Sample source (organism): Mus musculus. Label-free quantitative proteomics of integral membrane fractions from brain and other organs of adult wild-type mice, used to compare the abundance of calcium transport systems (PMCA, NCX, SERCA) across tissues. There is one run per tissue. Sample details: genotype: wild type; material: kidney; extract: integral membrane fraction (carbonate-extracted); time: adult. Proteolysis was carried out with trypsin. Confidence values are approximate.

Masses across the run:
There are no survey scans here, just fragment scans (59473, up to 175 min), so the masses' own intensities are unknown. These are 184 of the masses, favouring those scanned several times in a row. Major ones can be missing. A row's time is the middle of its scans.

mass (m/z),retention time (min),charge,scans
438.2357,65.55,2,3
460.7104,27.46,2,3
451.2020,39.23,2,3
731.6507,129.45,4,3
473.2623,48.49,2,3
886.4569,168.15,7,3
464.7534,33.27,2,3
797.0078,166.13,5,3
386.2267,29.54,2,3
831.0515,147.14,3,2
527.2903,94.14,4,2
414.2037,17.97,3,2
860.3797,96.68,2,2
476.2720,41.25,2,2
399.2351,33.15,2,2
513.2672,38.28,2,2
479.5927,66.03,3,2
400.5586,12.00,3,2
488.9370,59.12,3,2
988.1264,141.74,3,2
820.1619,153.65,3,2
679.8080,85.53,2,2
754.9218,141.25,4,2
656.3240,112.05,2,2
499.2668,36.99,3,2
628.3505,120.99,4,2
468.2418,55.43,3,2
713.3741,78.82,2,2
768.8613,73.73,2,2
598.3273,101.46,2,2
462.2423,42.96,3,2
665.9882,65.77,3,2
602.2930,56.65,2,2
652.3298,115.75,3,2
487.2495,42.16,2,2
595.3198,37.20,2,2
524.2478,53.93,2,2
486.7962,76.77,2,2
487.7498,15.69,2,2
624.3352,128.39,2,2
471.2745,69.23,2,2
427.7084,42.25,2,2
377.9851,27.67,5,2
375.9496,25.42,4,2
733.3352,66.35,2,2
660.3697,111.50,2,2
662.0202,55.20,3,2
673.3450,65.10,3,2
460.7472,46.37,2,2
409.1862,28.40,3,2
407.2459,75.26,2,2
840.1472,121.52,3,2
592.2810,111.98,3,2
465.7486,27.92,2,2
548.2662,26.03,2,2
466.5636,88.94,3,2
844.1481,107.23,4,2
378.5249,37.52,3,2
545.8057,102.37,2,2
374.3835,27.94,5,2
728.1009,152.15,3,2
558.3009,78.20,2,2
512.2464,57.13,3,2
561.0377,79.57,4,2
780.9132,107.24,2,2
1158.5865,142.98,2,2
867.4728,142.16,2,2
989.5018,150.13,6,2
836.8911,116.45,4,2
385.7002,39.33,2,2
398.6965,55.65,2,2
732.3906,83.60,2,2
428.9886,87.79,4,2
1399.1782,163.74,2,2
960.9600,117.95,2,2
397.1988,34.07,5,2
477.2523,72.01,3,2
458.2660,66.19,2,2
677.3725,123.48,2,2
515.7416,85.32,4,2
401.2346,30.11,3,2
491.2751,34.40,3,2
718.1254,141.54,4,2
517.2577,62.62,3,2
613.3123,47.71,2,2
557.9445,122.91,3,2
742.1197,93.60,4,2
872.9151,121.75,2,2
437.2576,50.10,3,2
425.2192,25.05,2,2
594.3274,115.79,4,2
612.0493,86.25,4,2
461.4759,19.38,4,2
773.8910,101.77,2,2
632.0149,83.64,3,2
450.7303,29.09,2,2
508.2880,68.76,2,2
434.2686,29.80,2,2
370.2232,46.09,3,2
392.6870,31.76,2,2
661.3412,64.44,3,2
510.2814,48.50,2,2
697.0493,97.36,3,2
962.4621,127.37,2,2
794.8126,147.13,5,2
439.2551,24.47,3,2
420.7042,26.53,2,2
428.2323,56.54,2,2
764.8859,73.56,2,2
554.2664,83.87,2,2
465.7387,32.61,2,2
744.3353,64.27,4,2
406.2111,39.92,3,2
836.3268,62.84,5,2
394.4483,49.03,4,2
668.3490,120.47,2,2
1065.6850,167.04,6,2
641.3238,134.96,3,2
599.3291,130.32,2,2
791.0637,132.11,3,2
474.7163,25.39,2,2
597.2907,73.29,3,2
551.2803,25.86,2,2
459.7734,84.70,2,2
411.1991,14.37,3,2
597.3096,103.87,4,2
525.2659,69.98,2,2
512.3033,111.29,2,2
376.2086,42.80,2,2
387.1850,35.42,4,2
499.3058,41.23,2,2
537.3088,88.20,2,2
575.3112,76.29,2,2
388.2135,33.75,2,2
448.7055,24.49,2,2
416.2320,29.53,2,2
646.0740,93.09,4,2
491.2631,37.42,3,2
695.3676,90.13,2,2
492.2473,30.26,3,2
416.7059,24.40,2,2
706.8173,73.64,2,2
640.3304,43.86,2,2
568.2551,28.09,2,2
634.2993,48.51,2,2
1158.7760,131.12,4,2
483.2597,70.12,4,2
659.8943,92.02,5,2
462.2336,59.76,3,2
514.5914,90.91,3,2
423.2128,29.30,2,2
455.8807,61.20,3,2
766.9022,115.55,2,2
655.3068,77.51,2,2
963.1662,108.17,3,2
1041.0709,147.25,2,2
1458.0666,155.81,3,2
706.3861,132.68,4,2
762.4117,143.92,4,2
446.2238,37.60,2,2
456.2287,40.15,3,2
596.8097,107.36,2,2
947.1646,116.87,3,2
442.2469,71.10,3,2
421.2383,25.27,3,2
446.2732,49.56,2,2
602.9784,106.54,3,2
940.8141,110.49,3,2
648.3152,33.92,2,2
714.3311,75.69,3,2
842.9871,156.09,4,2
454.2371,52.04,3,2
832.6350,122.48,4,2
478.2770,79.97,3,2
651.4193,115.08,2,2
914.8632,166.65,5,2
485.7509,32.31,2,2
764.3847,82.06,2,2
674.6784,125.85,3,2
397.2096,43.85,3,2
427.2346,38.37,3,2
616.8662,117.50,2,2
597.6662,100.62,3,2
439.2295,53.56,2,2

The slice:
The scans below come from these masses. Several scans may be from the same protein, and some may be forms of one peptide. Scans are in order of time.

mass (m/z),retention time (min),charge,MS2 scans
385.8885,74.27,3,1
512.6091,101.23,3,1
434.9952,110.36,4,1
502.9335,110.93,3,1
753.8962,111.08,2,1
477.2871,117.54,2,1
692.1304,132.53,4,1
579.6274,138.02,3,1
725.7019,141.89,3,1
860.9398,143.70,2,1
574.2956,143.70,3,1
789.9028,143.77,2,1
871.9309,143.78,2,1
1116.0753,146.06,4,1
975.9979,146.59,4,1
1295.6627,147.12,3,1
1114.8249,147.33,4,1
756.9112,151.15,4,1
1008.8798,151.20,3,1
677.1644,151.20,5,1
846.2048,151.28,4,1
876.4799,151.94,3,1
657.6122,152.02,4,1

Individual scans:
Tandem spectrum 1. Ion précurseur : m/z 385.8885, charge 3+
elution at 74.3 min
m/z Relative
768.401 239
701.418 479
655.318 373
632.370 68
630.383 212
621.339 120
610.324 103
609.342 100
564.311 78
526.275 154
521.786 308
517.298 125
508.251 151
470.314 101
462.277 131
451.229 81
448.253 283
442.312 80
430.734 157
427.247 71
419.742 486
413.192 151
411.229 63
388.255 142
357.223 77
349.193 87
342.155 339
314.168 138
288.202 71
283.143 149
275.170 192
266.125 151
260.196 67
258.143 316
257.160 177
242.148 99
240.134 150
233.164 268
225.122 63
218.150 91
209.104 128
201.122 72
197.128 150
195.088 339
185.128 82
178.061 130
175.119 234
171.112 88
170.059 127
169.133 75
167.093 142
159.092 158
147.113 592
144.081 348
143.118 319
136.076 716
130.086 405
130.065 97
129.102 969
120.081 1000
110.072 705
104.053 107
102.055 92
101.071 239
Fragment ions: 147.113 [y1], 275.170 [y2], 388.255 [y3], 517.298 [y4], 630.383 [y5], 701.418 [y6], 419.742 [y7++], 448.253 [y8++], 521.786 [y9++], 526.275 [b5], 768.401 [b7], 129.102 [y1-H2O], 130.086 [y1-NH3], 257.160 [y2-H2O], 258.143 [y2-NH3], 411.229 [y7-NH3++], 233.164 [a2], 167.093 [GH-CO internal], 185.128 [AL internal], 195.088 [GH internal], 209.104 [HA internal], 242.148 [IQ internal], 266.125 [GHA internal], 314.168 [ALE internal], 342.155 [FGH internal], 413.192 [FGHA internal], 451.229 [HALE internal], 101.071 [immonium Q], 102.055 [immonium E], 110.072 [immonium H], 120.081 [immonium F]
Suggested sequence: LFGHALEIQK
Estimated confidence: 99%
Source protein: Cytochrome P450 4B1 (Cyp4b1, Q64462)

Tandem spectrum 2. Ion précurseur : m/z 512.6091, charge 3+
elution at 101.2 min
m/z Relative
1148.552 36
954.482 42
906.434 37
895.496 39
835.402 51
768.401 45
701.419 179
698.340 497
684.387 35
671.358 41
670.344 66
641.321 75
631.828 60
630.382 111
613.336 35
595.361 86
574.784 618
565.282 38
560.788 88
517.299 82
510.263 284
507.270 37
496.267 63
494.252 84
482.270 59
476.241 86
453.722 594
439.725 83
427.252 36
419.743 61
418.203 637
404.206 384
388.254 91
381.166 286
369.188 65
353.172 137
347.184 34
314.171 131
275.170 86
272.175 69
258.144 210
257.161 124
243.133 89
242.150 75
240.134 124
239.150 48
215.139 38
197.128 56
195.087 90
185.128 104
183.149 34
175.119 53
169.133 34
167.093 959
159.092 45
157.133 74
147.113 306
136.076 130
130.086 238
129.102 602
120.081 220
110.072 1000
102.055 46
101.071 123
Relative to scan 1, this peptide measures about 380.16 Da heavier. The peaks in common include scan 1's y1, y2, y3, y4, y5, y6 and y7++. Shifted by that mass: scan 1's b5 to 906.434 (b7 here), b7 to 1148.552 (b9 here).
Fragment ions: 147.113 [y1], 275.170 [y2], 388.254 [y3], 517.299 [y4], 630.382 [y5], 701.419 [y6], 419.743 [y7++], 895.496 [y8], 381.166 [b2], 494.252 [b3], 641.321 [b4], 698.340 [b5], 835.402 [b6], 418.203 [b6++], 906.434 [b7], 453.722 [b7++], 510.263 [b8++], 1148.552 [b9], 574.784 [b9++], 129.102 [y1-H2O], 130.086 [y1-NH3], 257.161 [y2-H2O], 258.144 [y2-NH3], 684.387 [y6-NH3], 476.241 [b3-H2O], 167.093 [a1], 353.172 [a2], 670.344 [a5], 157.133 [AL-CO internal], 185.128 [AL internal], 195.087 [GH internal], 215.139 [LE-CO internal], 242.150 [IQ internal], 243.133 [LE internal], 314.171 [ALE internal], 427.252 [ALEI internal], 101.071 [immonium Q], 102.055 [immonium E], 110.072 [immonium H], 120.081 [immonium F], 159.092 [immonium W]
Suggested sequence: H[Carbamidomethyl]WLFGHALEIQK
Estimated confidence: 70%
Other candidates: [Carbamidomethyl]-HWLFGHALEIQK (prob. 20%)
Source protein: Cytochrome P450 4B1 (Cyp4b1, Q64462)

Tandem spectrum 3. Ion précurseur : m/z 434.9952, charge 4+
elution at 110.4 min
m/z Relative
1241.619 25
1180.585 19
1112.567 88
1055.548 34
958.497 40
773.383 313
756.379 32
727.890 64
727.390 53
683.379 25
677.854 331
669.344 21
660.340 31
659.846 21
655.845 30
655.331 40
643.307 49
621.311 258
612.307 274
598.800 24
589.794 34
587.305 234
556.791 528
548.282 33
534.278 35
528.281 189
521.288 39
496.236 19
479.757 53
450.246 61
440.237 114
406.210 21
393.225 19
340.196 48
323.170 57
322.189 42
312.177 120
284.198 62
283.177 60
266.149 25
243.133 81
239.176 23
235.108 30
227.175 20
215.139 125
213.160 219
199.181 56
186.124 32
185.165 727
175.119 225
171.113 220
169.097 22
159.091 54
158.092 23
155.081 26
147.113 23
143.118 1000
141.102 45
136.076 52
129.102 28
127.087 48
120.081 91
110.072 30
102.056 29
Fragment ions: 175.119 [y1], 312.177 [y2], 440.237 [y3], 587.305 [y4], 773.383 [y5], 958.497 [y6], 479.757 [y6++], 1055.548 [y7], 528.281 [y7++], 1112.567 [y8], 556.791 [y8++], 1241.619 [y9], 621.311 [y9++], 677.854 [y10++], 727.390 [y11++], 171.113 [b2], 284.198 [b3], 158.092 [y1-NH3], 548.282 [y8-NH3++], 612.307 [y9-H2O++], 669.344 [y10-NH3++], 143.118 [a2], 127.087 [GP-CO internal], 155.081 [GP internal], 185.165 [LV-CO internal], 199.181 [LL-CO internal], 213.160 [LV internal], 215.139 [LE-CO internal], 227.175 [LL internal], 243.133 [LE internal], 283.177 [PK[Carbamidomethyl] internal], 340.196 [GPK[Carbamidomethyl] internal], 102.056 [immonium E], 110.072 [immonium H], 120.081 [immonium F], 159.091 [immonium W], 727.890 [y11++ iso1]
Suggested sequence: GLLVLEGPK[Carbamidomethyl]WFQHR
Estimated confidence: 90%
Source protein: Cytochrome P450 4B1 (Cyp4b1, Q64462)

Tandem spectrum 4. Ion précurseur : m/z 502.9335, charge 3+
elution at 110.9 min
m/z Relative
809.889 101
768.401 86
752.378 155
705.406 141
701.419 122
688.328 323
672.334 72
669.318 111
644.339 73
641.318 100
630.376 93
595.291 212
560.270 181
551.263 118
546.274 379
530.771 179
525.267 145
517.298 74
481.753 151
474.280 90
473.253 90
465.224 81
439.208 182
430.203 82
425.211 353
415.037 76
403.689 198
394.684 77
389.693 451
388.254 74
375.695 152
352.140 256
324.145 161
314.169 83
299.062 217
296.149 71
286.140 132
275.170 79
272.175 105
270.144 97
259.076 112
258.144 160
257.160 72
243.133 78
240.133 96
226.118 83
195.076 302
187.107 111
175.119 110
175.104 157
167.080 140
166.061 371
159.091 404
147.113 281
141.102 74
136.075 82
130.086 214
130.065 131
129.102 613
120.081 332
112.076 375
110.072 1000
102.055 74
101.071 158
Against scan 1, this peptide measures about 351.13 Da heavier. The peaks in common include that scan's y1, y2, y3, y4, y5 and y6.
Fragment ions: 147.113 [y1], 275.170 [y2], 388.254 [y3], 517.298 [y4], 630.376 [y5], 701.419 [y6], 166.061 [b1], 352.140 [b2], 465.224 [b3], 669.318 [b5], 403.689 [b6++], 439.208 [b7++], 560.270 [b9++], 129.102 [y1-H2O], 130.086 [y1-NH3], 257.160 [y2-H2O], 258.144 [y2-NH3], 394.684 [b6-H2O++], 430.203 [b7-H2O++], 551.263 [b9-H2O++], 672.334 [b11-NH3++], 324.145 [a2], 641.318 [a5], 243.133 [LE internal], 314.169 [ALE internal], 101.071 [immonium Q], 102.055 [immonium E], 110.072 [immonium H], 120.081 [immonium F], 159.091 [immonium W]
Suggested sequence: [Formyl]-HWLFGHALEIQK
Estimated confidence: 85%
Other candidates: something else (prob. 15%)
Source protein: Cytochrome P450 4B1 (Cyp4b1, Q64462)

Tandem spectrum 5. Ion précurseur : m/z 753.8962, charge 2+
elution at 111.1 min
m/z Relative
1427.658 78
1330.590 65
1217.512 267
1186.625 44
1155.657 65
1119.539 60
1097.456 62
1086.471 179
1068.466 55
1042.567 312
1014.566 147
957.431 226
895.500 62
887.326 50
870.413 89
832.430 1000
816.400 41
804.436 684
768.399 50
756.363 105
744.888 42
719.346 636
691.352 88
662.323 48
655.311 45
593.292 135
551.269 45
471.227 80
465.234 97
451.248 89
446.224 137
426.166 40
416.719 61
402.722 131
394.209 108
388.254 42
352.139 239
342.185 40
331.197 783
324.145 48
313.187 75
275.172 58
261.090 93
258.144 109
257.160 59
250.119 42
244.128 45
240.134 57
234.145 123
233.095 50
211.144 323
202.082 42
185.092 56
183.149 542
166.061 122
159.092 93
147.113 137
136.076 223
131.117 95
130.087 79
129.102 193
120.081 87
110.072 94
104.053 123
Same neutral mass as scan 4, in a different charge state and at about the same time. Shared peaks include that scan's b1, b2, y1, y2 and y3.
Fragment ions: 147.113 [y1], 275.172 [y2], 388.254 [y3], 895.500 [y8], 1042.567 [y9], 1155.657 [y10], 166.061 [b1], 352.139 [b2], 1119.539 [b9], 129.102 [y1-H2O], 130.087 [y1-NH3], 257.160 [y2-H2O], 258.144 [y2-NH3], 551.269 [b9-H2O++], 324.145 [a2], 744.888 [precursor-H2O++], 110.072 [immonium H], 120.081 [immonium F], 159.092 [immonium W]
Suggested sequence: [Formyl]-HWLFGHALEIQK
Estimated confidence: 85%
Other candidates: something else (prob. 15%)
Source protein: Cytochrome P450 4B1 (Cyp4b1, Q64462)

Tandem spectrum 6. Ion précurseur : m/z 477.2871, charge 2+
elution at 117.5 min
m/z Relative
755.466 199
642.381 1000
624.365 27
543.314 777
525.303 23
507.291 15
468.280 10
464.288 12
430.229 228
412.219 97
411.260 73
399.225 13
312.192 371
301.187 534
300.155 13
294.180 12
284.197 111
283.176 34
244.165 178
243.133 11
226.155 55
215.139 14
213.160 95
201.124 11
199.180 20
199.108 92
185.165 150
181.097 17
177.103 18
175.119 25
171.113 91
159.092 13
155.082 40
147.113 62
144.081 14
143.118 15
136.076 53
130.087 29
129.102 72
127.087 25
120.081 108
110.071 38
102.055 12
Fragment ions: 147.113 [y1], 244.165 [y2], 301.187 [y3], 430.229 [y4], 543.314 [y5], 642.381 [y6], 755.466 [y7], 199.108 [b2], 312.192 [b3], 411.260 [b4], 129.102 [y1-H2O], 130.087 [y1-NH3], 226.155 [y2-H2O], 283.176 [y3-H2O], 412.219 [y4-H2O], 525.303 [y5-H2O], 624.365 [y6-H2O], 181.097 [b2-H2O], 294.180 [b3-H2O], 171.113 [a2], 284.197 [a3], 468.280 [precursor-H2O++], 127.087 [GP-CO internal], 155.082 [GP internal], 185.165 [LV-CO internal], 213.160 [LV internal], 215.139 [LE-CO internal], 243.133 [LE internal], 300.155 [LEG internal], 399.225 [VLEG internal], 102.055 [immonium E]
Suggested sequence: [Formyl]-GLLVLEGPK
Estimated confidence: 90%
Source protein: Cytochrome P450 4B1 (Cyp4b1, Q64462)

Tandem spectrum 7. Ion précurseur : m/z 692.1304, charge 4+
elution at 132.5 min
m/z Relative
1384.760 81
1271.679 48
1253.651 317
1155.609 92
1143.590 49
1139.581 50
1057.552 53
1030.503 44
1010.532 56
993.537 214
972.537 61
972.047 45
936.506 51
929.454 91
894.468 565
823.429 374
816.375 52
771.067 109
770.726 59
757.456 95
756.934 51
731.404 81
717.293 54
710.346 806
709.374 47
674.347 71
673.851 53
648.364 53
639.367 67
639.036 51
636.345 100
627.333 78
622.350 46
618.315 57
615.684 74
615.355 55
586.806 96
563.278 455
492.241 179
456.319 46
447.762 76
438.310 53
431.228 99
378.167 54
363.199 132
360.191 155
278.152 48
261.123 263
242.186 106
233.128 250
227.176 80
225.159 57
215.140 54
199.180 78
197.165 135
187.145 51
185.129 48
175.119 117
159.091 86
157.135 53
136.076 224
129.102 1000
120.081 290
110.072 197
Fragment ions: 175.119 [y1], 363.199 [y3], 492.241 [y4], 563.278 [y5], 710.346 [y6], 823.429 [y7], 894.468 [y8], 993.537 [y9], 1253.651 [y11], 627.333 [y11++], 1155.609 [y20++], 770.726 [y20+++], 242.186 [b2], 456.319 [b4], 757.456 [b7], 447.762 [b8++], 586.806 [b10++], 1271.679 [b11], 636.345 [b11++], 1384.760 [b12], 756.934 [b13++], 972.047 [b17++], 648.364 [b17+++], 1139.581 [y10-NH3], 225.159 [b2-NH3], 438.310 [b4-H2O], 157.135 [AI-CO internal], 185.129 [AI internal], 187.145 [LT-CO internal], 199.180 [LL-CO internal], 215.140 [LT internal], 227.176 [LL internal], 233.128 [PY-CO internal], 261.123 [PY internal], 360.191 [PYV internal], 378.167 [YDV internal], 431.228 [PYVA internal], 717.293 [PGFHYD internal], 110.072 [immonium H], 120.081 [immonium F], 136.076 [immonium Y], 771.067 [y20+++ iso1]
Suggested sequence: KLLTPGFHYDVLKPYVAIFAESTR
Estimated confidence: 99%
Source protein: Cytochrome P450 4B1 (Cyp4b1, Q64462)

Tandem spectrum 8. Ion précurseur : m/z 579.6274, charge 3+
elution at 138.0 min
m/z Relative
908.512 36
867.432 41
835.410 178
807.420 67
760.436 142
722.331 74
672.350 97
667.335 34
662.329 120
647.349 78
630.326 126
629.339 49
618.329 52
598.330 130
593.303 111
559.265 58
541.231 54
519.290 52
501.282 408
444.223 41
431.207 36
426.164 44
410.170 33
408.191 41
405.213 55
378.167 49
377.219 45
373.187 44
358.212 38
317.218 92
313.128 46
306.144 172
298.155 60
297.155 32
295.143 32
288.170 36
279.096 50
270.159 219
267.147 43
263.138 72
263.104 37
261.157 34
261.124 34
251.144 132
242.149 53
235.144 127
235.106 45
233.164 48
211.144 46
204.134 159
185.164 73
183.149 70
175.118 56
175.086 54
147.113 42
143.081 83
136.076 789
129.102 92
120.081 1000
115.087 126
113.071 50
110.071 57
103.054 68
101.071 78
Fragment ions: 147.113 [y1], 204.134 [y2], 317.218 [y3], 519.290 [y4], 647.349 [y5], 760.436 [y6], 143.081 [b2], 306.144 [b3], 405.213 [b4], 129.102 [y1-H2O], 501.282 [y4-H2O], 630.326 [y5-NH3], 115.087 [a2], 377.219 [a4], 233.164 [FL-CO internal], 235.106 [AY internal], 235.144 [YV-CO internal], 242.149 [LQ internal], 261.157 [FL internal], 263.104 [DF internal], 263.138 [YV internal], 267.147 [FF-CO internal], 279.096 [YD internal], 295.143 [FF internal], 373.187 [W[Oxidation]IG internal], 378.167 [VYD internal], 410.170 [DFF internal], 426.164 [YDF internal], 444.223 [LQW[Oxidation] internal], 541.231 [YVYD internal], 101.071 [immonium Q], 120.081 [immonium F], 136.076 [immonium Y]
Suggested sequence: AAYVYDFFLQW[Oxidation]IGK
Estimated confidence: 90%
Source protein: Cytochrome P450 4B1 (Cyp4b1, Q64462)

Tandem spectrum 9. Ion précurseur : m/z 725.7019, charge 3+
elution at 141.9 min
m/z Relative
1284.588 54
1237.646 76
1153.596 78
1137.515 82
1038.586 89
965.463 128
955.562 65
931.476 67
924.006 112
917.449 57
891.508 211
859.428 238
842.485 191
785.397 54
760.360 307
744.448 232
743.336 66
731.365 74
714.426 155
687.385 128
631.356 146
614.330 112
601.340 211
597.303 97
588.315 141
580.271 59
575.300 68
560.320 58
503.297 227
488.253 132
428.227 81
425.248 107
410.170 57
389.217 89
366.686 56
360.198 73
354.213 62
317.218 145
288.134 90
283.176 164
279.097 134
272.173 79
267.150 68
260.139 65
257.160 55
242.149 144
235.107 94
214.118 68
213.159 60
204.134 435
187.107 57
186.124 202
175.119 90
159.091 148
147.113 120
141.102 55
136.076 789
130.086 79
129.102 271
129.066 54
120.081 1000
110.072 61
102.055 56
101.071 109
Fragment ions: 147.113 [y1], 204.134 [y2], 317.218 [y3], 503.297 [y4], 631.356 [y5], 891.508 [y7], 1153.596 [y9], 597.303 [b6], 760.360 [b7], 859.428 [b8], 1137.515 [b10], 1284.588 [b11], 129.102 [y1-H2O], 130.086 [y1-NH3], 186.124 [y2-H2O], 187.107 [y2-NH3], 614.330 [y5-NH3], 580.271 [b6-NH3], 743.336 [b7-NH3], 235.107 [AY internal], 242.149 [LQ internal], 257.160 [K[Carbamidomethyl]A internal], 279.097 [YD internal], 283.176 [PK[Carbamidomethyl] internal], 354.213 [PK[Carbamidomethyl]A internal], 389.217 [FLQ internal], 410.170 [DFF internal], 425.248 [PK[Carbamidomethyl]AA internal], 428.227 [LQW internal], 575.300 [FLQW internal], 588.315 [PK[Carbamidomethyl]AAY internal], 687.385 [PK[Carbamidomethyl]AAYV internal], 101.071 [immonium Q], 120.081 [immonium F], 136.076 [immonium Y], 159.091 [immonium W]
Suggested sequence: GDPK[Carbamidomethyl]AAYVYDFFLQWIGK
Estimated confidence: 35%
Other candidates: [Carbamidomethyl]-GDPKAAYVYDFFLQWIGK (prob. 25%); GD[Carbamidomethyl]PKAAYVYDFFLQWIGK (prob. 10%); something else (prob. 30%)
Source protein: Cytochrome P450 4B1 (Cyp4b1, Q64462), if the peptide is right

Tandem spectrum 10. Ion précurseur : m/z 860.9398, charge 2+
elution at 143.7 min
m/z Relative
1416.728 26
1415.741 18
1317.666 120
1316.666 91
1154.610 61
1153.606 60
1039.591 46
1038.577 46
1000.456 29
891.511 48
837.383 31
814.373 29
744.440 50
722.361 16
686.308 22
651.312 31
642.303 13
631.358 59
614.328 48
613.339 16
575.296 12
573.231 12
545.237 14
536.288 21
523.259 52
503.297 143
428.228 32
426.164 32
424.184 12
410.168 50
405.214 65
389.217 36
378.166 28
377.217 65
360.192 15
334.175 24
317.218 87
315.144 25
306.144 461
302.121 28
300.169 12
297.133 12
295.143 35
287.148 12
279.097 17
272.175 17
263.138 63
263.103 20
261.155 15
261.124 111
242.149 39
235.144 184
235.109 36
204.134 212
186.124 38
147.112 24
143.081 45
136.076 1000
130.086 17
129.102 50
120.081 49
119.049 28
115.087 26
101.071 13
Against scan 8, the neutral mass is about 16.00 Da lighter. Recurring here: that scan's b2, b3, b4, y1, y2 and y3. Shifted by that mass: scan 8's y4 to 503.297, y5 to 631.358, y6 to 744.440.
Fragment ions: 147.112 [y1], 204.134 [y2], 317.218 [y3], 503.297 [y4], 631.358 [y5], 744.440 [y6], 891.511 [y7], 1038.577 [y8], 1153.606 [y9], 1316.666 [y10], 1415.741 [y11], 143.081 [b2], 306.144 [b3], 405.214 [b4], 129.102 [y1-H2O], 130.086 [y1-NH3], 186.124 [y2-H2O], 614.328 [y5-NH3], 115.087 [a2], 377.217 [a4], 235.109 [AY internal], 235.144 [YV-CO internal], 242.149 [LQ internal], 263.103 [DF internal], 263.138 [YV internal], 272.175 [WI-CO internal], 279.097 [YD internal], 287.148 [QW-CO internal], 295.143 [FF internal], 300.169 [WI internal], 315.144 [QW internal], 334.175 [AYV internal], 378.166 [VYD internal], 389.217 [FLQ internal], 410.168 [DFF internal], 426.164 [YDF internal], 428.228 [LQW internal], 536.288 [FFLQ internal], 573.231 [YDFF internal], 575.296 [FLQW internal], 101.071 [immonium Q], 120.081 [immonium F], 136.076 [immonium Y], 1154.610 [y9 iso1], 1317.666 [y10 iso1]
Suggested sequence: AAYVYDFFLQWIGK
Estimated confidence: 99%
Source protein: Cytochrome P450 4B1 (Cyp4b1, Q64462)

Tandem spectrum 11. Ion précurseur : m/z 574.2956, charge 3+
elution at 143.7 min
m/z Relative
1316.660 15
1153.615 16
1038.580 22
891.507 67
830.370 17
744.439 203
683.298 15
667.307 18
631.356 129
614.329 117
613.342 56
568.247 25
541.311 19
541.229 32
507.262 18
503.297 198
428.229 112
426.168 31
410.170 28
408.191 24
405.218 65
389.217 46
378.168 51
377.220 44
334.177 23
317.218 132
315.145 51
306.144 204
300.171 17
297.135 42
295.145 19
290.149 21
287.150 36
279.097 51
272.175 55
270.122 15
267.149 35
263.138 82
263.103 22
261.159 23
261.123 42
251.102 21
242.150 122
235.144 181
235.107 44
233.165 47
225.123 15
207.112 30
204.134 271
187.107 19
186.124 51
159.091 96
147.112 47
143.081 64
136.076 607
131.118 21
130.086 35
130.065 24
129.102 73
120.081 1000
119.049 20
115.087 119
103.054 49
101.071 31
The same neutral mass as scan 10, at another charge and at about the same time. Recurring here: that scan's y2, y3, y4, y5, y6, y7, y8 and y10.
Fragment ions: 147.112 [y1], 204.134 [y2], 317.218 [y3], 503.297 [y4], 631.356 [y5], 744.439 [y6], 891.507 [y7], 1038.580 [y8], 1316.660 [y10], 143.081 [b2], 306.144 [b3], 683.298 [b6], 830.370 [b7], 129.102 [y1-H2O], 130.086 [y1-NH3], 186.124 [y2-H2O], 187.107 [y2-NH3], 614.329 [y5-NH3], 115.087 [a2], 207.112 [AY-CO internal], 233.165 [FL-CO internal], 235.107 [AY internal], 235.144 [YV-CO internal], 242.150 [LQ internal], 251.102 [YD-CO internal], 261.159 [FL internal], 263.103 [DF internal], 263.138 [YV internal], 267.149 [FF-CO internal], 272.175 [WI-CO internal], 279.097 [YD internal], 287.150 [QW-CO internal], 295.145 [FF internal], 300.171 [WI internal], 315.145 [QW internal], 334.177 [AYV internal], 378.168 [VYD internal], 389.217 [FLQ internal], 410.170 [DFF internal], 426.168 [YDF internal], 428.229 [LQW internal], 541.229 [YVYD internal], 541.311 [LQWI internal], 101.071 [immonium Q], 120.081 [immonium F], 136.076 [immonium Y], 159.091 [immonium W]
Suggested sequence: AAYVYDFFLQWIGK
Estimated confidence: 99%
Source protein: Cytochrome P450 4B1 (Cyp4b1, Q64462)

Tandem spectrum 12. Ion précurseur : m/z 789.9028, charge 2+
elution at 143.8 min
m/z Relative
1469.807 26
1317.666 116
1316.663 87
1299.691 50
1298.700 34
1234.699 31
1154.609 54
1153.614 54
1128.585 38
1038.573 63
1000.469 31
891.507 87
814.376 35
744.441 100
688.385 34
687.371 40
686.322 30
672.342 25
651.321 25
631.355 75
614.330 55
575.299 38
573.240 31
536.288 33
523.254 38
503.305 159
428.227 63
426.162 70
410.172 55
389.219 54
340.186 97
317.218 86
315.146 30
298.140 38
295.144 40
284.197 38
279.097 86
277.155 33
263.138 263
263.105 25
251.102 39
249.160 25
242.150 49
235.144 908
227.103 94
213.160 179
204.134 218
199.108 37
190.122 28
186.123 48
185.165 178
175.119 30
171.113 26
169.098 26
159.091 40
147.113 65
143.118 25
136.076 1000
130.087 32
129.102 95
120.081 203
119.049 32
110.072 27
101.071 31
Against scan 11, the neutral mass is about 142.07 Da lighter. Recurring here: that scan's y1, y2, y3, y5, y6, y7, y8 and y10.
Fragment ions: 147.113 [y1], 204.134 [y2], 317.218 [y3], 631.355 [y5], 744.441 [y6], 891.507 [y7], 1038.573 [y8], 1316.663 [y10], 263.138 [b2], 129.102 [y1-H2O], 130.087 [y1-NH3], 186.123 [y2-H2O], 614.330 [y5-NH3], 235.144 [a2], 143.118 [IG-CO internal], 171.113 [IG internal], 242.150 [LQ internal], 251.102 [YD-CO internal], 279.097 [YD internal], 295.144 [FF internal], 315.146 [QW internal], 389.219 [FLQ internal], 410.172 [DFF internal], 428.227 [LQW internal], 523.254 [DFFL internal], 536.288 [FFLQ internal], 575.299 [FLQW internal], 101.071 [immonium Q], 120.081 [immonium F], 136.076 [immonium Y], 159.091 [immonium W], 1317.666 [y10 iso1]
Suggested sequence: YVYDFFLQWIGK
Estimated confidence: 99%
Source protein: Cytochrome P450 4B1 (Cyp4b1, Q64462)

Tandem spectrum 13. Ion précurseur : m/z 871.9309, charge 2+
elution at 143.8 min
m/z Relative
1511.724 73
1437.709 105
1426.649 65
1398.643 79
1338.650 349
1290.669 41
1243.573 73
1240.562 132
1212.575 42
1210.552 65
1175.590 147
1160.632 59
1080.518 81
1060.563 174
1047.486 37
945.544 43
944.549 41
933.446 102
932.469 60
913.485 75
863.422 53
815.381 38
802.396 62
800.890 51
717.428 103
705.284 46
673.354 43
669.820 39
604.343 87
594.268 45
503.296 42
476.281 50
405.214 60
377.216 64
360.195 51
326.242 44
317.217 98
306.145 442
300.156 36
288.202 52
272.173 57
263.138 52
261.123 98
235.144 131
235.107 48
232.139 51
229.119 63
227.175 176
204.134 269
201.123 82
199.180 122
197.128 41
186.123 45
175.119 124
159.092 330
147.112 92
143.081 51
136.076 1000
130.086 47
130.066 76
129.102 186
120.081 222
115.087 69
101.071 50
Against scan 10, this peptide measures about 21.98 Da heavier. Shared peaks include scan 10's b2, b3, b4, y1, y2, y3 and y4. Moved by the same mass: scan 10's y9 to 1175.590, y10 to 1338.650, y11 to 1437.709.
Fragment ions: 147.112 [y1], 204.134 [y2], 317.217 [y3], 503.296 [y4], 1175.590 [y9], 1338.650 [y10], 669.820 [y10++], 1437.709 [y11], 800.890 [y12++], 143.081 [b2], 306.145 [b3], 405.214 [b4], 705.284 [b6], 1240.562 [b10], 1426.649 [b11], 129.102 [y1-H2O], 130.086 [y1-NH3], 186.123 [y2-H2O], 115.087 [a2], 377.216 [a4], 1212.575 [a10], 1398.643 [a11], 863.422 [precursor-NH3++], 235.107 [AY internal], 235.144 [YV-CO internal], 263.138 [YV internal], 101.071 [immonium Q], 120.081 [immonium F], 136.076 [immonium Y], 159.092 [immonium W]
Suggested sequence: AAYVYDFFLQWIGK, carrying a sodium ion in place of a proton (+21.982 Da) at an undetermined site
Estimated confidence: 90%
Source protein: Cytochrome P450 4B1 (Cyp4b1, Q64462)

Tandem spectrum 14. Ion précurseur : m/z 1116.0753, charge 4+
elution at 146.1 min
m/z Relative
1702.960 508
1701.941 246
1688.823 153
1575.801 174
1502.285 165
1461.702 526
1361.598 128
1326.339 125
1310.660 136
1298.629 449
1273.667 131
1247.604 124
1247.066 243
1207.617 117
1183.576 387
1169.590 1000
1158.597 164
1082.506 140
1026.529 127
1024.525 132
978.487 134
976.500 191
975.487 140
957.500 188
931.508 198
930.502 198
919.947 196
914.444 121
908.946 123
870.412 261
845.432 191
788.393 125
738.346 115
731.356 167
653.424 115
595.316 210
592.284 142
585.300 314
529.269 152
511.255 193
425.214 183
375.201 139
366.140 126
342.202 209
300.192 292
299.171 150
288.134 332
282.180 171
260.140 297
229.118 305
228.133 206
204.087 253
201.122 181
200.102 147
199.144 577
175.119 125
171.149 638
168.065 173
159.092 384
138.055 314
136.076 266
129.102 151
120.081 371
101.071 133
Fragment ions: 175.119 [y1], 425.214 [y3], 595.316 [y5], 1169.590 [y10], 585.300 [y10++], 1298.629 [y11], 1461.702 [y12], 731.356 [y12++], 1688.823 [y14], 1024.525 [y17++], 199.144 [b2], 300.192 [b3], 1207.617 [b20++], 282.180 [b3-H2O], 919.947 [b15-NH3++], 976.500 [b16-NH3++], 171.149 [a2], 201.122 [VT internal], 228.133 [LN internal], 260.140 [TW-CO internal], 288.134 [TW internal], 299.171 [LGQ internal], 375.201 [FLN internal], 101.071 [immonium Q], 120.081 [immonium F], 136.076 [immonium Y], 159.092 [immonium W]
Suggested sequence: VVTWTEQFPYAHPLWLGQFIVFLNIYEPDYAKAVYSR
Estimated confidence: 90%
Source protein: Cytochrome P450 4B1 (Cyp4b1, Q64462)

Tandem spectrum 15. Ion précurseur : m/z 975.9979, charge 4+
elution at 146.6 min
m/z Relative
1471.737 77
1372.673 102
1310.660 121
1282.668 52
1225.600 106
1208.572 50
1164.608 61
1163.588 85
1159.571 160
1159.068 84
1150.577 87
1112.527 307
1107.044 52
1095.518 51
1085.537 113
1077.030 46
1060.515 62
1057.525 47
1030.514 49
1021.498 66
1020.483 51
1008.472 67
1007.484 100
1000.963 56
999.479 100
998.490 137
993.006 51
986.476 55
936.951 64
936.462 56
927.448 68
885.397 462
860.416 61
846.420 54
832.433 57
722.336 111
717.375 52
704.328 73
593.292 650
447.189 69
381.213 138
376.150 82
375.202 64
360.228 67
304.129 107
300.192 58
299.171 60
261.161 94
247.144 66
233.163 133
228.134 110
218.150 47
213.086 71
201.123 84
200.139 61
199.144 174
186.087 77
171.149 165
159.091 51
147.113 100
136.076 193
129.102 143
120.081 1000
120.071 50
Fragment ions: 147.113 [y1], 218.150 [y2], 381.213 [y3], 593.292 [y5], 722.336 [y6], 885.397 [y7], 998.490 [y8], 1112.527 [y9], 1225.600 [y10], 1372.673 [y11], 1471.737 [y12], 199.144 [b2], 300.192 [b3], 860.416 [b7], 1007.484 [b8], 936.462 [b15++], 993.006 [b16++], 1021.498 [b17++], 1085.537 [b18++], 1159.068 [b19++], 129.102 [y1-H2O], 200.139 [y2-H2O], 201.123 [y2-NH3], 704.328 [y6-H2O], 1208.572 [y10-NH3], 927.448 [b15-H2O++], 1077.030 [b18-NH3++], 1150.577 [b19-NH3++], 171.149 [a2], 186.087 [GQ internal], 213.086 [PD internal], 228.134 [LN internal], 233.163 [FI-CO internal], 247.144 [VF internal], 261.161 [FI internal], 299.171 [LGQ internal], 304.129 [TW[Oxidation] internal], 360.228 [FIV internal], 375.202 [FLN internal], 376.150 [PDY internal], 447.189 [PDYA internal], 120.081 [immonium F], 136.076 [immonium Y], 159.091 [immonium W], 1159.571 [b19++ iso1]
Suggested sequence: VVTW[Oxidation]TEQFPYAHPLWLGQFIVFLNIYEPDYAK
Estimated confidence: 70%
Other candidates: something else (prob. 30%)
Source protein: Cytochrome P450 4B1 (Cyp4b1, Q64462), if the peptide is right

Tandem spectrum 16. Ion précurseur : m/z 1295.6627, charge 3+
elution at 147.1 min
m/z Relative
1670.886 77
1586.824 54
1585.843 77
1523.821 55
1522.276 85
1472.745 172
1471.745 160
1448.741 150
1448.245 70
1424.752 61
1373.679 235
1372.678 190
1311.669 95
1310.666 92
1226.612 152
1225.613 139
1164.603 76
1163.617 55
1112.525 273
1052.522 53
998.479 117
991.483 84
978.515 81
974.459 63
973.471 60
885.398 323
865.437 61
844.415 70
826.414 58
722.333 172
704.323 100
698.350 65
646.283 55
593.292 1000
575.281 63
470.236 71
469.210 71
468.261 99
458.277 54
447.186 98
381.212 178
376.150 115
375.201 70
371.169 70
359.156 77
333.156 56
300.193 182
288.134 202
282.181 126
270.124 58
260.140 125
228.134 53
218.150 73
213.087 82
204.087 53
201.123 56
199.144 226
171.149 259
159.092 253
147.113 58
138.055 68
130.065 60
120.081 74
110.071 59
Against scan 14, this peptide measures about 576.31 Da lighter. Recurring here: that scan's b2 and b3. Shifted by that mass: scan 14's y10 to 593.292 (y5 here), y11 to 722.333 (y6 here), y12 to 885.398 (y7 here), y14 to 1112.525 (y9 here).
Fragment ions: 147.113 [y1], 218.150 [y2], 381.212 [y3], 593.292 [y5], 722.333 [y6], 885.398 [y7], 998.479 [y8], 1112.525 [y9], 1225.613 [y10], 1372.678 [y11], 1471.745 [y12], 199.144 [b2], 300.193 [b3], 844.415 [b7], 991.483 [b8], 201.123 [y2-NH3], 575.281 [y5-H2O], 704.323 [y6-H2O], 282.181 [b3-H2O], 468.261 [b4-H2O], 698.350 [b6-H2O], 826.414 [b7-H2O], 973.471 [b8-H2O], 974.459 [b8-NH3], 171.149 [a2], 213.087 [PD internal], 228.134 [LN internal], 260.140 [TW-CO internal], 270.124 [TW-H2O internal], 288.134 [TW internal], 333.156 [GQF internal], 359.156 [TEQ internal], 375.201 [FLN internal], 376.150 [PDY internal], 447.186 [PDYA internal], 110.071 [immonium H], 120.081 [immonium F], 159.092 [immonium W], 1226.612 [y10 iso1], 1373.679 [y11 iso1], 1472.745 [y12 iso1]
Suggested sequence: VVTWTEQFPYAHPLWLGQFIVFLNIYEPDYAK
Estimated confidence: 90%
Source protein: Cytochrome P450 4B1 (Cyp4b1, Q64462)

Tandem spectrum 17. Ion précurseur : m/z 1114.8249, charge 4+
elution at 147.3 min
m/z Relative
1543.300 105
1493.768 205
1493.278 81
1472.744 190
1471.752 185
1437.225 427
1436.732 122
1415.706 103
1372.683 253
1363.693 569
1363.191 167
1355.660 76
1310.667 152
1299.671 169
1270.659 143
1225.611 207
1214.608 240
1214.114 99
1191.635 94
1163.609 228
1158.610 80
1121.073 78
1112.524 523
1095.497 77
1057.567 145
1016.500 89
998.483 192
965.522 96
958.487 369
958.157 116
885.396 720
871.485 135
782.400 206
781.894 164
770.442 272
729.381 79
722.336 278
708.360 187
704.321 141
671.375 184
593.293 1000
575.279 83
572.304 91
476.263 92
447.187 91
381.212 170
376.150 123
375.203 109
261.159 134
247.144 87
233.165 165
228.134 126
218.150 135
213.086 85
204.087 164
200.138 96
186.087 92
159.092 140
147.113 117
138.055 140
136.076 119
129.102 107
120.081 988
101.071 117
Compared with scan 16, this peptide measures about 571.30 Da heavier. Recurring here: scan 16's y5, y6, y7, y8, y9, y10, y11 and y12. Moved by the same mass: scan 16's b2 to 770.442 (b8 here), b3 to 871.485 (b9 here), b7 to 1415.706 (b13 here).
Fragment ions: 147.113 [y1], 218.150 [y2], 381.212 [y3], 593.293 [y5], 722.336 [y6], 885.396 [y7], 998.483 [y8], 1112.524 [y9], 1225.611 [y10], 1372.683 [y11], 1471.752 [y12], 572.304 [b6], 671.375 [b7], 770.442 [b8], 871.485 [b9], 1057.567 [b10], 1158.610 [b11], 1415.706 [b13], 708.360 [b13++], 781.894 [b14++], 1121.073 [b20++], 1214.114 [b21++], 1270.659 [b22++], 1363.191 [b24++], 1436.732 [b25++], 958.157 [b25+++], 1493.278 [b26++], 129.102 [y1-H2O], 200.138 [y2-H2O], 575.279 [y5-H2O], 704.321 [y6-H2O], 1095.497 [y9-NH3], 1355.660 [y11-NH3], 186.087 [GQ internal], 213.086 [PD internal], 228.134 [LN internal], 233.165 [FI-CO internal], 247.144 [VF internal], 261.159 [FI internal], 375.203 [FLN internal], 376.150 [PDY internal], 447.187 [PDYA internal], 101.071 [immonium Q], 120.081 [immonium F], 136.076 [immonium Y], 159.092 [immonium W], 782.400 [b14++ iso1], 958.487 [b25+++ iso1], 1214.608 [b21++ iso1], 1472.744 [y12 iso1], 1493.768 [b26++ iso1]
Suggested sequence: TGGLDKVVTWTEQFPYAHPLWLGQFIVFLNIYEPDYAK
Estimated confidence: 99%
Source protein: Cytochrome P450 4B1 (Cyp4b1, Q64462)

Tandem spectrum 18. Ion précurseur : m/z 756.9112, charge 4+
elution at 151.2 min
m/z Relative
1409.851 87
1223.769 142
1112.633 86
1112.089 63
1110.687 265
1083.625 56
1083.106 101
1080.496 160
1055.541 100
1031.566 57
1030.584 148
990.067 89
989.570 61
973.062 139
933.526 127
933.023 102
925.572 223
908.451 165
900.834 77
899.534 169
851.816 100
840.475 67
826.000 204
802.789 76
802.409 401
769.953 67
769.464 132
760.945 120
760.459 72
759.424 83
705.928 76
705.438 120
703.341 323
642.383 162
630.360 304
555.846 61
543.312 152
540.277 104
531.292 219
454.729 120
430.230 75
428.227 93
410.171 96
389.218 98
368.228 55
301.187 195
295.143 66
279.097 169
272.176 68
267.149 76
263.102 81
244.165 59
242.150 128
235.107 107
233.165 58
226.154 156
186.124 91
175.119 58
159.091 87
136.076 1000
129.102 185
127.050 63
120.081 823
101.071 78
Against scan 6, this peptide measures about 2071.06 Da heavier. Shared peaks include scan 6's y2, y3, y4, y5 and y6.
Fragment ions: 244.165 [y2], 301.187 [y3], 430.230 [y4], 543.312 [y5], 642.383 [y6], 925.572 [y9], 1110.687 [y11], 555.846 [y11++], 1223.769 [y12], 1409.851 [y13], 769.464 [y14++], 826.000 [y15++], 899.534 [y16++], 973.062 [y17++], 1030.584 [y18++], 540.277 [b6], 703.341 [b7], 802.409 [b8], 1080.496 [b10], 129.102 [y1-H2O], 226.154 [y2-H2O], 760.459 [y14-H2O++], 760.945 [y14-NH3++], 186.124 [GK internal], 235.107 [AY internal], 242.150 [LQ internal], 263.102 [DF internal], 267.149 [FF-CO internal], 279.097 [YD internal], 295.143 [FF internal], 368.228 [PKAA internal], 389.218 [FLQ internal], 410.171 [DFF internal], 428.227 [LQW internal], 531.292 [PKAAY internal], 630.360 [PKAAYV internal], 101.071 [immonium Q], 120.081 [immonium F], 136.076 [immonium Y], 159.091 [immonium W]
Suggested sequence: GDPKAAYVYDFFLQWIGKGLLVLEGPK
Estimated confidence: 99%
Source protein: Cytochrome P450 4B1 (Cyp4b1, Q64462)

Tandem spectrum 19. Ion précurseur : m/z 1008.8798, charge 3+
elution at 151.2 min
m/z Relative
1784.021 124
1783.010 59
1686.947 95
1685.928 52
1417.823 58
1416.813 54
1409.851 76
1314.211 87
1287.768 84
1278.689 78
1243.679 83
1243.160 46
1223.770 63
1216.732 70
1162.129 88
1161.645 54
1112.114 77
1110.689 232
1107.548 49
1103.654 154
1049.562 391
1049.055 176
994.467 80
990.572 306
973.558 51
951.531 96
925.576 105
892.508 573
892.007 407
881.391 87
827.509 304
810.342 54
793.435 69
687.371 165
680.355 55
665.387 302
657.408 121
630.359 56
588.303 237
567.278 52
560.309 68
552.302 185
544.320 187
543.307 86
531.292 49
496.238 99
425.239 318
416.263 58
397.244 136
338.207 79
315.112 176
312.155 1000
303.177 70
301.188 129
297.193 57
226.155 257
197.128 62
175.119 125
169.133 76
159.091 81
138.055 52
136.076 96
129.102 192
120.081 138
Same neutral mass as scan 18, at another charge and at about the same time. Shared peaks include that scan's y3, y5, y9, y11, y12 and y13.
Fragment ions: 301.188 [y3], 543.307 [y5], 925.576 [y9], 1110.689 [y11], 1223.770 [y12], 1409.851 [y13], 1112.114 [y19++], 1161.645 [y20++], 1243.160 [y21++], 1278.689 [y22++], 1314.211 [y23++], 951.531 [y25+++], 129.102 [y1-H2O], 226.155 [y2-H2O], 120.081 [immonium F], 136.076 [immonium Y], 159.091 [immonium W]
Suggested sequence: GDPKAAYVYDFFLQWIGKGLLVLEGPK
Estimated confidence: 90%
Source protein: Cytochrome P450 4B1 (Cyp4b1, Q64462)

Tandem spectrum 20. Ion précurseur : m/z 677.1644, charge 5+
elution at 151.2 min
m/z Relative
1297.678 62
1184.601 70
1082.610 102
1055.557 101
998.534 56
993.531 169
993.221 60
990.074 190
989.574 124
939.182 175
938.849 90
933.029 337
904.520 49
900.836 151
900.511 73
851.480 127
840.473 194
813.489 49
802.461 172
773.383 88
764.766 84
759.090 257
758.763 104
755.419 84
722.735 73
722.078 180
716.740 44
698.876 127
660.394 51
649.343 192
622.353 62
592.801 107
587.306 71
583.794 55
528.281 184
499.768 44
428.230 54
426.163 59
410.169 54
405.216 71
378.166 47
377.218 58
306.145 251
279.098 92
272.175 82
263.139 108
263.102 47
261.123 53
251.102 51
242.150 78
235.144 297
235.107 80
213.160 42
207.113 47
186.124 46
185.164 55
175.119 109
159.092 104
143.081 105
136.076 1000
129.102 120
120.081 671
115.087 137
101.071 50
Against scan 3, the neutral mass is about 1644.83 Da heavier. The peaks in common include that scan's y1, y4 and y5.
Fragment ions: 175.119 [y1], 587.306 [y4], 773.383 [y5], 998.534 [y7], 499.768 [y7++], 1055.557 [y8], 528.281 [y8++], 1184.601 [y9], 592.801 [y9++], 1297.678 [y10], 649.343 [y10++], 698.876 [y11++], 755.419 [y12++], 840.473 [y14++], 904.520 [y15++], 933.029 [y16++], 622.353 [y16+++], 989.574 [y17++], 1082.610 [y18++], 722.078 [y18+++], 764.766 [y19+++], 802.461 [y20+++], 851.480 [y21+++], 900.511 [y22+++], 938.849 [y23+++], 143.081 [b2], 306.145 [b3], 405.216 [b4], 993.531 [b17++], 583.794 [y9-H2O++], 115.087 [a2], 377.218 [a4], 185.164 [LV-CO internal], 186.124 [GK internal], 207.113 [AY-CO internal], 213.160 [LV internal], 235.107 [AY internal], 235.144 [YV-CO internal], 242.150 [LQ internal], 251.102 [YD-CO internal], 263.102 [DF internal], 263.139 [YV internal], 279.098 [YD internal], 378.166 [VYD internal], 410.169 [DFF internal], 428.230 [LQW internal], 101.071 [immonium Q], 120.081 [immonium F], 136.076 [immonium Y], 159.092 [immonium W], 939.182 [y23+++ iso1], 990.074 [y17++ iso1]
Suggested sequence: AAYVYDFFLQWIGKGLLVLEGPKWFQHR
Estimated confidence: 99%
Source protein: Cytochrome P450 4B1 (Cyp4b1, Q64462)

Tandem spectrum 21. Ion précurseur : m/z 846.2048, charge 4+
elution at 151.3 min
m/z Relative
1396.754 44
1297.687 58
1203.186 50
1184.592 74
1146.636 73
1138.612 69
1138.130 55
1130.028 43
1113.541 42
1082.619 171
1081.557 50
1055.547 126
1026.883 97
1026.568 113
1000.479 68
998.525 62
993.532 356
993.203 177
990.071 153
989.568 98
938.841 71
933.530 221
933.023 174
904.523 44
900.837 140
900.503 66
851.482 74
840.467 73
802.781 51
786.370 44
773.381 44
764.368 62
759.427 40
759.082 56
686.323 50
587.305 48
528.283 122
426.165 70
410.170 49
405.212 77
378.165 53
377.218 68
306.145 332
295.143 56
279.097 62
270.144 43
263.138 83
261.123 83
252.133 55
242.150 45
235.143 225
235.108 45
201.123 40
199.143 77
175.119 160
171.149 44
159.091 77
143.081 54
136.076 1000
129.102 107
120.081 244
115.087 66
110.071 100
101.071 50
The same neutral mass as scan 20, in a different charge state and at about the same time. Shared peaks include scan 20's y14++, y15++, y16++, y17++, y18++, y21+++, y22+++ and y23+++.
Fragment ions: 175.119 [y1], 587.305 [y4], 773.381 [y5], 998.525 [y7], 1055.547 [y8], 528.283 [y8++], 1184.592 [y9], 1297.687 [y10], 1396.754 [y11], 840.467 [y14++], 904.523 [y15++], 933.023 [y16++], 989.568 [y17++], 1082.619 [y18++], 1146.636 [y19++], 1203.186 [y20++], 851.482 [y21+++], 900.503 [y22+++], 938.841 [y23+++], 993.203 [y24+++], 143.081 [b2], 306.145 [b3], 405.212 [b4], 993.532 [b17++], 1138.130 [y19-NH3++], 115.087 [a2], 377.218 [a4], 235.108 [AY internal], 235.143 [YV-CO internal], 242.150 [LQ internal], 263.138 [YV internal], 279.097 [YD internal], 295.143 [FF internal], 378.165 [VYD internal], 410.170 [DFF internal], 426.165 [YDF internal], 101.071 [immonium Q], 110.071 [immonium H], 120.081 [immonium F], 136.076 [immonium Y], 159.091 [immonium W], 900.837 [y22+++ iso1], 933.530 [y16++ iso1], 990.071 [y17++ iso1]
Suggested sequence: AAYVYDFFLQWIGKGLLVLEGPKWFQHR
Estimated confidence: 99%
Source protein: Cytochrome P450 4B1 (Cyp4b1, Q64462)

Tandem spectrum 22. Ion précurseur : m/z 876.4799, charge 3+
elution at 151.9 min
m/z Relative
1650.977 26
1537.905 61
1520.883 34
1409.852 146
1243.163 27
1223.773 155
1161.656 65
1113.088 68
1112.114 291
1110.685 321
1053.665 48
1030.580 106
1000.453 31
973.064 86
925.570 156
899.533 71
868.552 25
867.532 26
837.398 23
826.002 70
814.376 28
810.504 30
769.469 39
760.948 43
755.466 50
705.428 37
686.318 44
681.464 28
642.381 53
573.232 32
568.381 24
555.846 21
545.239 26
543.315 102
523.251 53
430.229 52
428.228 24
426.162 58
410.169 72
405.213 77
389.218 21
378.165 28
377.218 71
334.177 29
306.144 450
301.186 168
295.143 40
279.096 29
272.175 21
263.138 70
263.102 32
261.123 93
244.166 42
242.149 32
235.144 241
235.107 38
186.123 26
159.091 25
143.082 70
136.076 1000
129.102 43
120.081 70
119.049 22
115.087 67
Against scan 18, the neutral mass is about 397.20 Da lighter. Recurring here: that scan's y11, y11++, y12, y13, y15++, y16++, y17++ and y18++. Shifted by that mass: that scan's b6 to 143.082 (b2 here), b7 to 306.144 (b3 here), b8 to 405.213 (b4 here).
Fragment ions: 244.166 [y2], 301.186 [y3], 430.229 [y4], 543.315 [y5], 642.381 [y6], 755.466 [y7], 868.552 [y8], 925.570 [y9], 1053.665 [y10], 1110.685 [y11], 555.846 [y11++], 1223.773 [y12], 1409.852 [y13], 705.428 [y13++], 1537.905 [y14], 1650.977 [y15], 826.002 [y15++], 899.533 [y16++], 973.064 [y17++], 1030.580 [y18++], 1112.114 [y19++], 1161.656 [y20++], 143.082 [b2], 306.144 [b3], 405.213 [b4], 129.102 [y1-H2O], 1520.883 [y14-NH3], 760.948 [y14-NH3++], 115.087 [a2], 377.218 [a4], 186.123 [GK internal], 235.107 [AY internal], 235.144 [YV-CO internal], 242.149 [LQ internal], 263.102 [DF internal], 263.138 [YV internal], 279.096 [YD internal], 295.143 [FF internal], 334.177 [AYV internal], 378.165 [VYD internal], 389.218 [FLQ internal], 410.169 [DFF internal], 428.228 [LQW internal], 523.251 [DFFL internal], 573.232 [YDFF internal], 120.081 [immonium F], 136.076 [immonium Y], 159.091 [immonium W]
Suggested sequence: AAYVYDFFLQWIGKGLLVLEGPK
Estimated confidence: 99%
Source protein: Cytochrome P450 4B1 (Cyp4b1, Q64462)

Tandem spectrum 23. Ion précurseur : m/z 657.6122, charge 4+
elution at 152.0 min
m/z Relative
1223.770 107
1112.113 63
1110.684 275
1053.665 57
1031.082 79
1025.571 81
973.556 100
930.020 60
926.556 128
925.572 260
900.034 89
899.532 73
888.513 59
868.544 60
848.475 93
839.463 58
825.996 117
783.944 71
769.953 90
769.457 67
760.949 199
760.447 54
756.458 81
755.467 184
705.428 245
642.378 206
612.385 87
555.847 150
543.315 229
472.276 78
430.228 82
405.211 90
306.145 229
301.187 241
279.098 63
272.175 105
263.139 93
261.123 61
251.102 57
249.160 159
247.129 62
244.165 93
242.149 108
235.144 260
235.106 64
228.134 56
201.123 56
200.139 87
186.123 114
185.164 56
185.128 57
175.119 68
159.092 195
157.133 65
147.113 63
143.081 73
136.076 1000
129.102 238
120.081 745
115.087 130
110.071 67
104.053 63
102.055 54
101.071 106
Same neutral mass as scan 22, in a different charge state and at about the same time. Shared peaks include scan 22's y10, y11, y11++, y12, y13++, y15++, y16++ and y19++.
Fragment ions: 147.113 [y1], 244.165 [y2], 301.187 [y3], 430.228 [y4], 543.315 [y5], 642.378 [y6], 755.467 [y7], 868.544 [y8], 925.572 [y9], 1053.665 [y10], 1110.684 [y11], 555.847 [y11++], 1223.770 [y12], 612.385 [y12++], 705.428 [y13++], 769.457 [y14++], 825.996 [y15++], 899.532 [y16++], 1112.113 [y19++], 143.081 [b2], 306.145 [b3], 405.211 [b4], 129.102 [y1-H2O], 760.447 [y14-H2O++], 760.949 [y14-NH3++], 115.087 [a2], 186.123 [GK internal], 235.106 [AY internal], 235.144 [YV-CO internal], 242.149 [LQ internal], 251.102 [YD-CO internal], 263.139 [YV internal], 279.098 [YD internal], 101.071 [immonium Q], 102.055 [immonium E], 120.081 [immonium F], 136.076 [immonium Y], 159.092 [immonium W], 769.953 [y14++ iso1], 900.034 [y16++ iso1]
Suggested sequence: AAYVYDFFLQWIGKGLLVLEGPK
Estimated confidence: 99%
Source protein: Cytochrome P450 4B1 (Cyp4b1, Q64462)

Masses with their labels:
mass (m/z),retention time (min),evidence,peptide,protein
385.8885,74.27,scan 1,LFGHALEIQK,Cyp4b1
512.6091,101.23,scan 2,H[Carbamidomethyl]WLFGHALEIQK (site uncertain),Cyp4b1
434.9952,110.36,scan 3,GLLVLEGPK[Carbamidomethyl]WFQHR,Cyp4b1
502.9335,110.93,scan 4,[Formyl]-HWLFGHALEIQK,Cyp4b1
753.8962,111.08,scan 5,[Formyl]-HWLFGHALEIQK,Cyp4b1
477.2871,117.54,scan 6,[Formyl]-GLLVLEGPK,Cyp4b1
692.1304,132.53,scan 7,KLLTPGFHYDVLKPYVAIFAESTR,Cyp4b1
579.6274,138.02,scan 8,AAYVYDFFLQW[Oxidation]IGK,Cyp4b1
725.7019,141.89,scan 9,GDPK[Carbamidomethyl]AAYVYDFFLQWIGK (only a guess),"Cyp4b1, if the peptide is right"
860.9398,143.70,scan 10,AAYVYDFFLQWIGK,Cyp4b1
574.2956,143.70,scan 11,AAYVYDFFLQWIGK,Cyp4b1
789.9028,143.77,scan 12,YVYDFFLQWIGK,Cyp4b1
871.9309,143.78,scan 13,AAYVYDFFLQWIGK + a sodium ion in place of a proton (+21.982 Da) (site open),Cyp4b1
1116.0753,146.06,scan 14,VVTWTEQFPYAHPLWLGQFIVFLNIYEPDYAKAVYSR,Cyp4b1
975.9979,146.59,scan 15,VVTW[Oxidation]TEQFPYAHPLWLGQFIVFLNIYEPDYAK (uncertain),"Cyp4b1, if the peptide is right"
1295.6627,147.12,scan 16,VVTWTEQFPYAHPLWLGQFIVFLNIYEPDYAK,Cyp4b1
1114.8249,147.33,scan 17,TGGLDKVVTWTEQFPYAHPLWLGQFIVFLNIYEPDYAK,Cyp4b1
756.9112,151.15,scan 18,GDPKAAYVYDFFLQWIGKGLLVLEGPK,Cyp4b1
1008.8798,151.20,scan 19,GDPKAAYVYDFFLQWIGKGLLVLEGPK,Cyp4b1
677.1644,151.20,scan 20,AAYVYDFFLQWIGKGLLVLEGPKWFQHR,Cyp4b1
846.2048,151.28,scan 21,AAYVYDFFLQWIGKGLLVLEGPKWFQHR,Cyp4b1
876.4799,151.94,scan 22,AAYVYDFFLQWIGKGLLVLEGPK,Cyp4b1
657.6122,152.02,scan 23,AAYVYDFFLQWIGKGLLVLEGPK,Cyp4b1

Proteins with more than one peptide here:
- Scans 1, 2, 3, 4, 5, 6, 7, 8, 10, 11, 12, 13, 14, 16, 17, 18, 19, 20, 21, 22 and 23: 13 peptides of Cytochrome P450 4B1 (Cyp4b1, Q64462). These scans cover residues 52-162 of its 511 residues. Scans 9 and 15 may belong here too.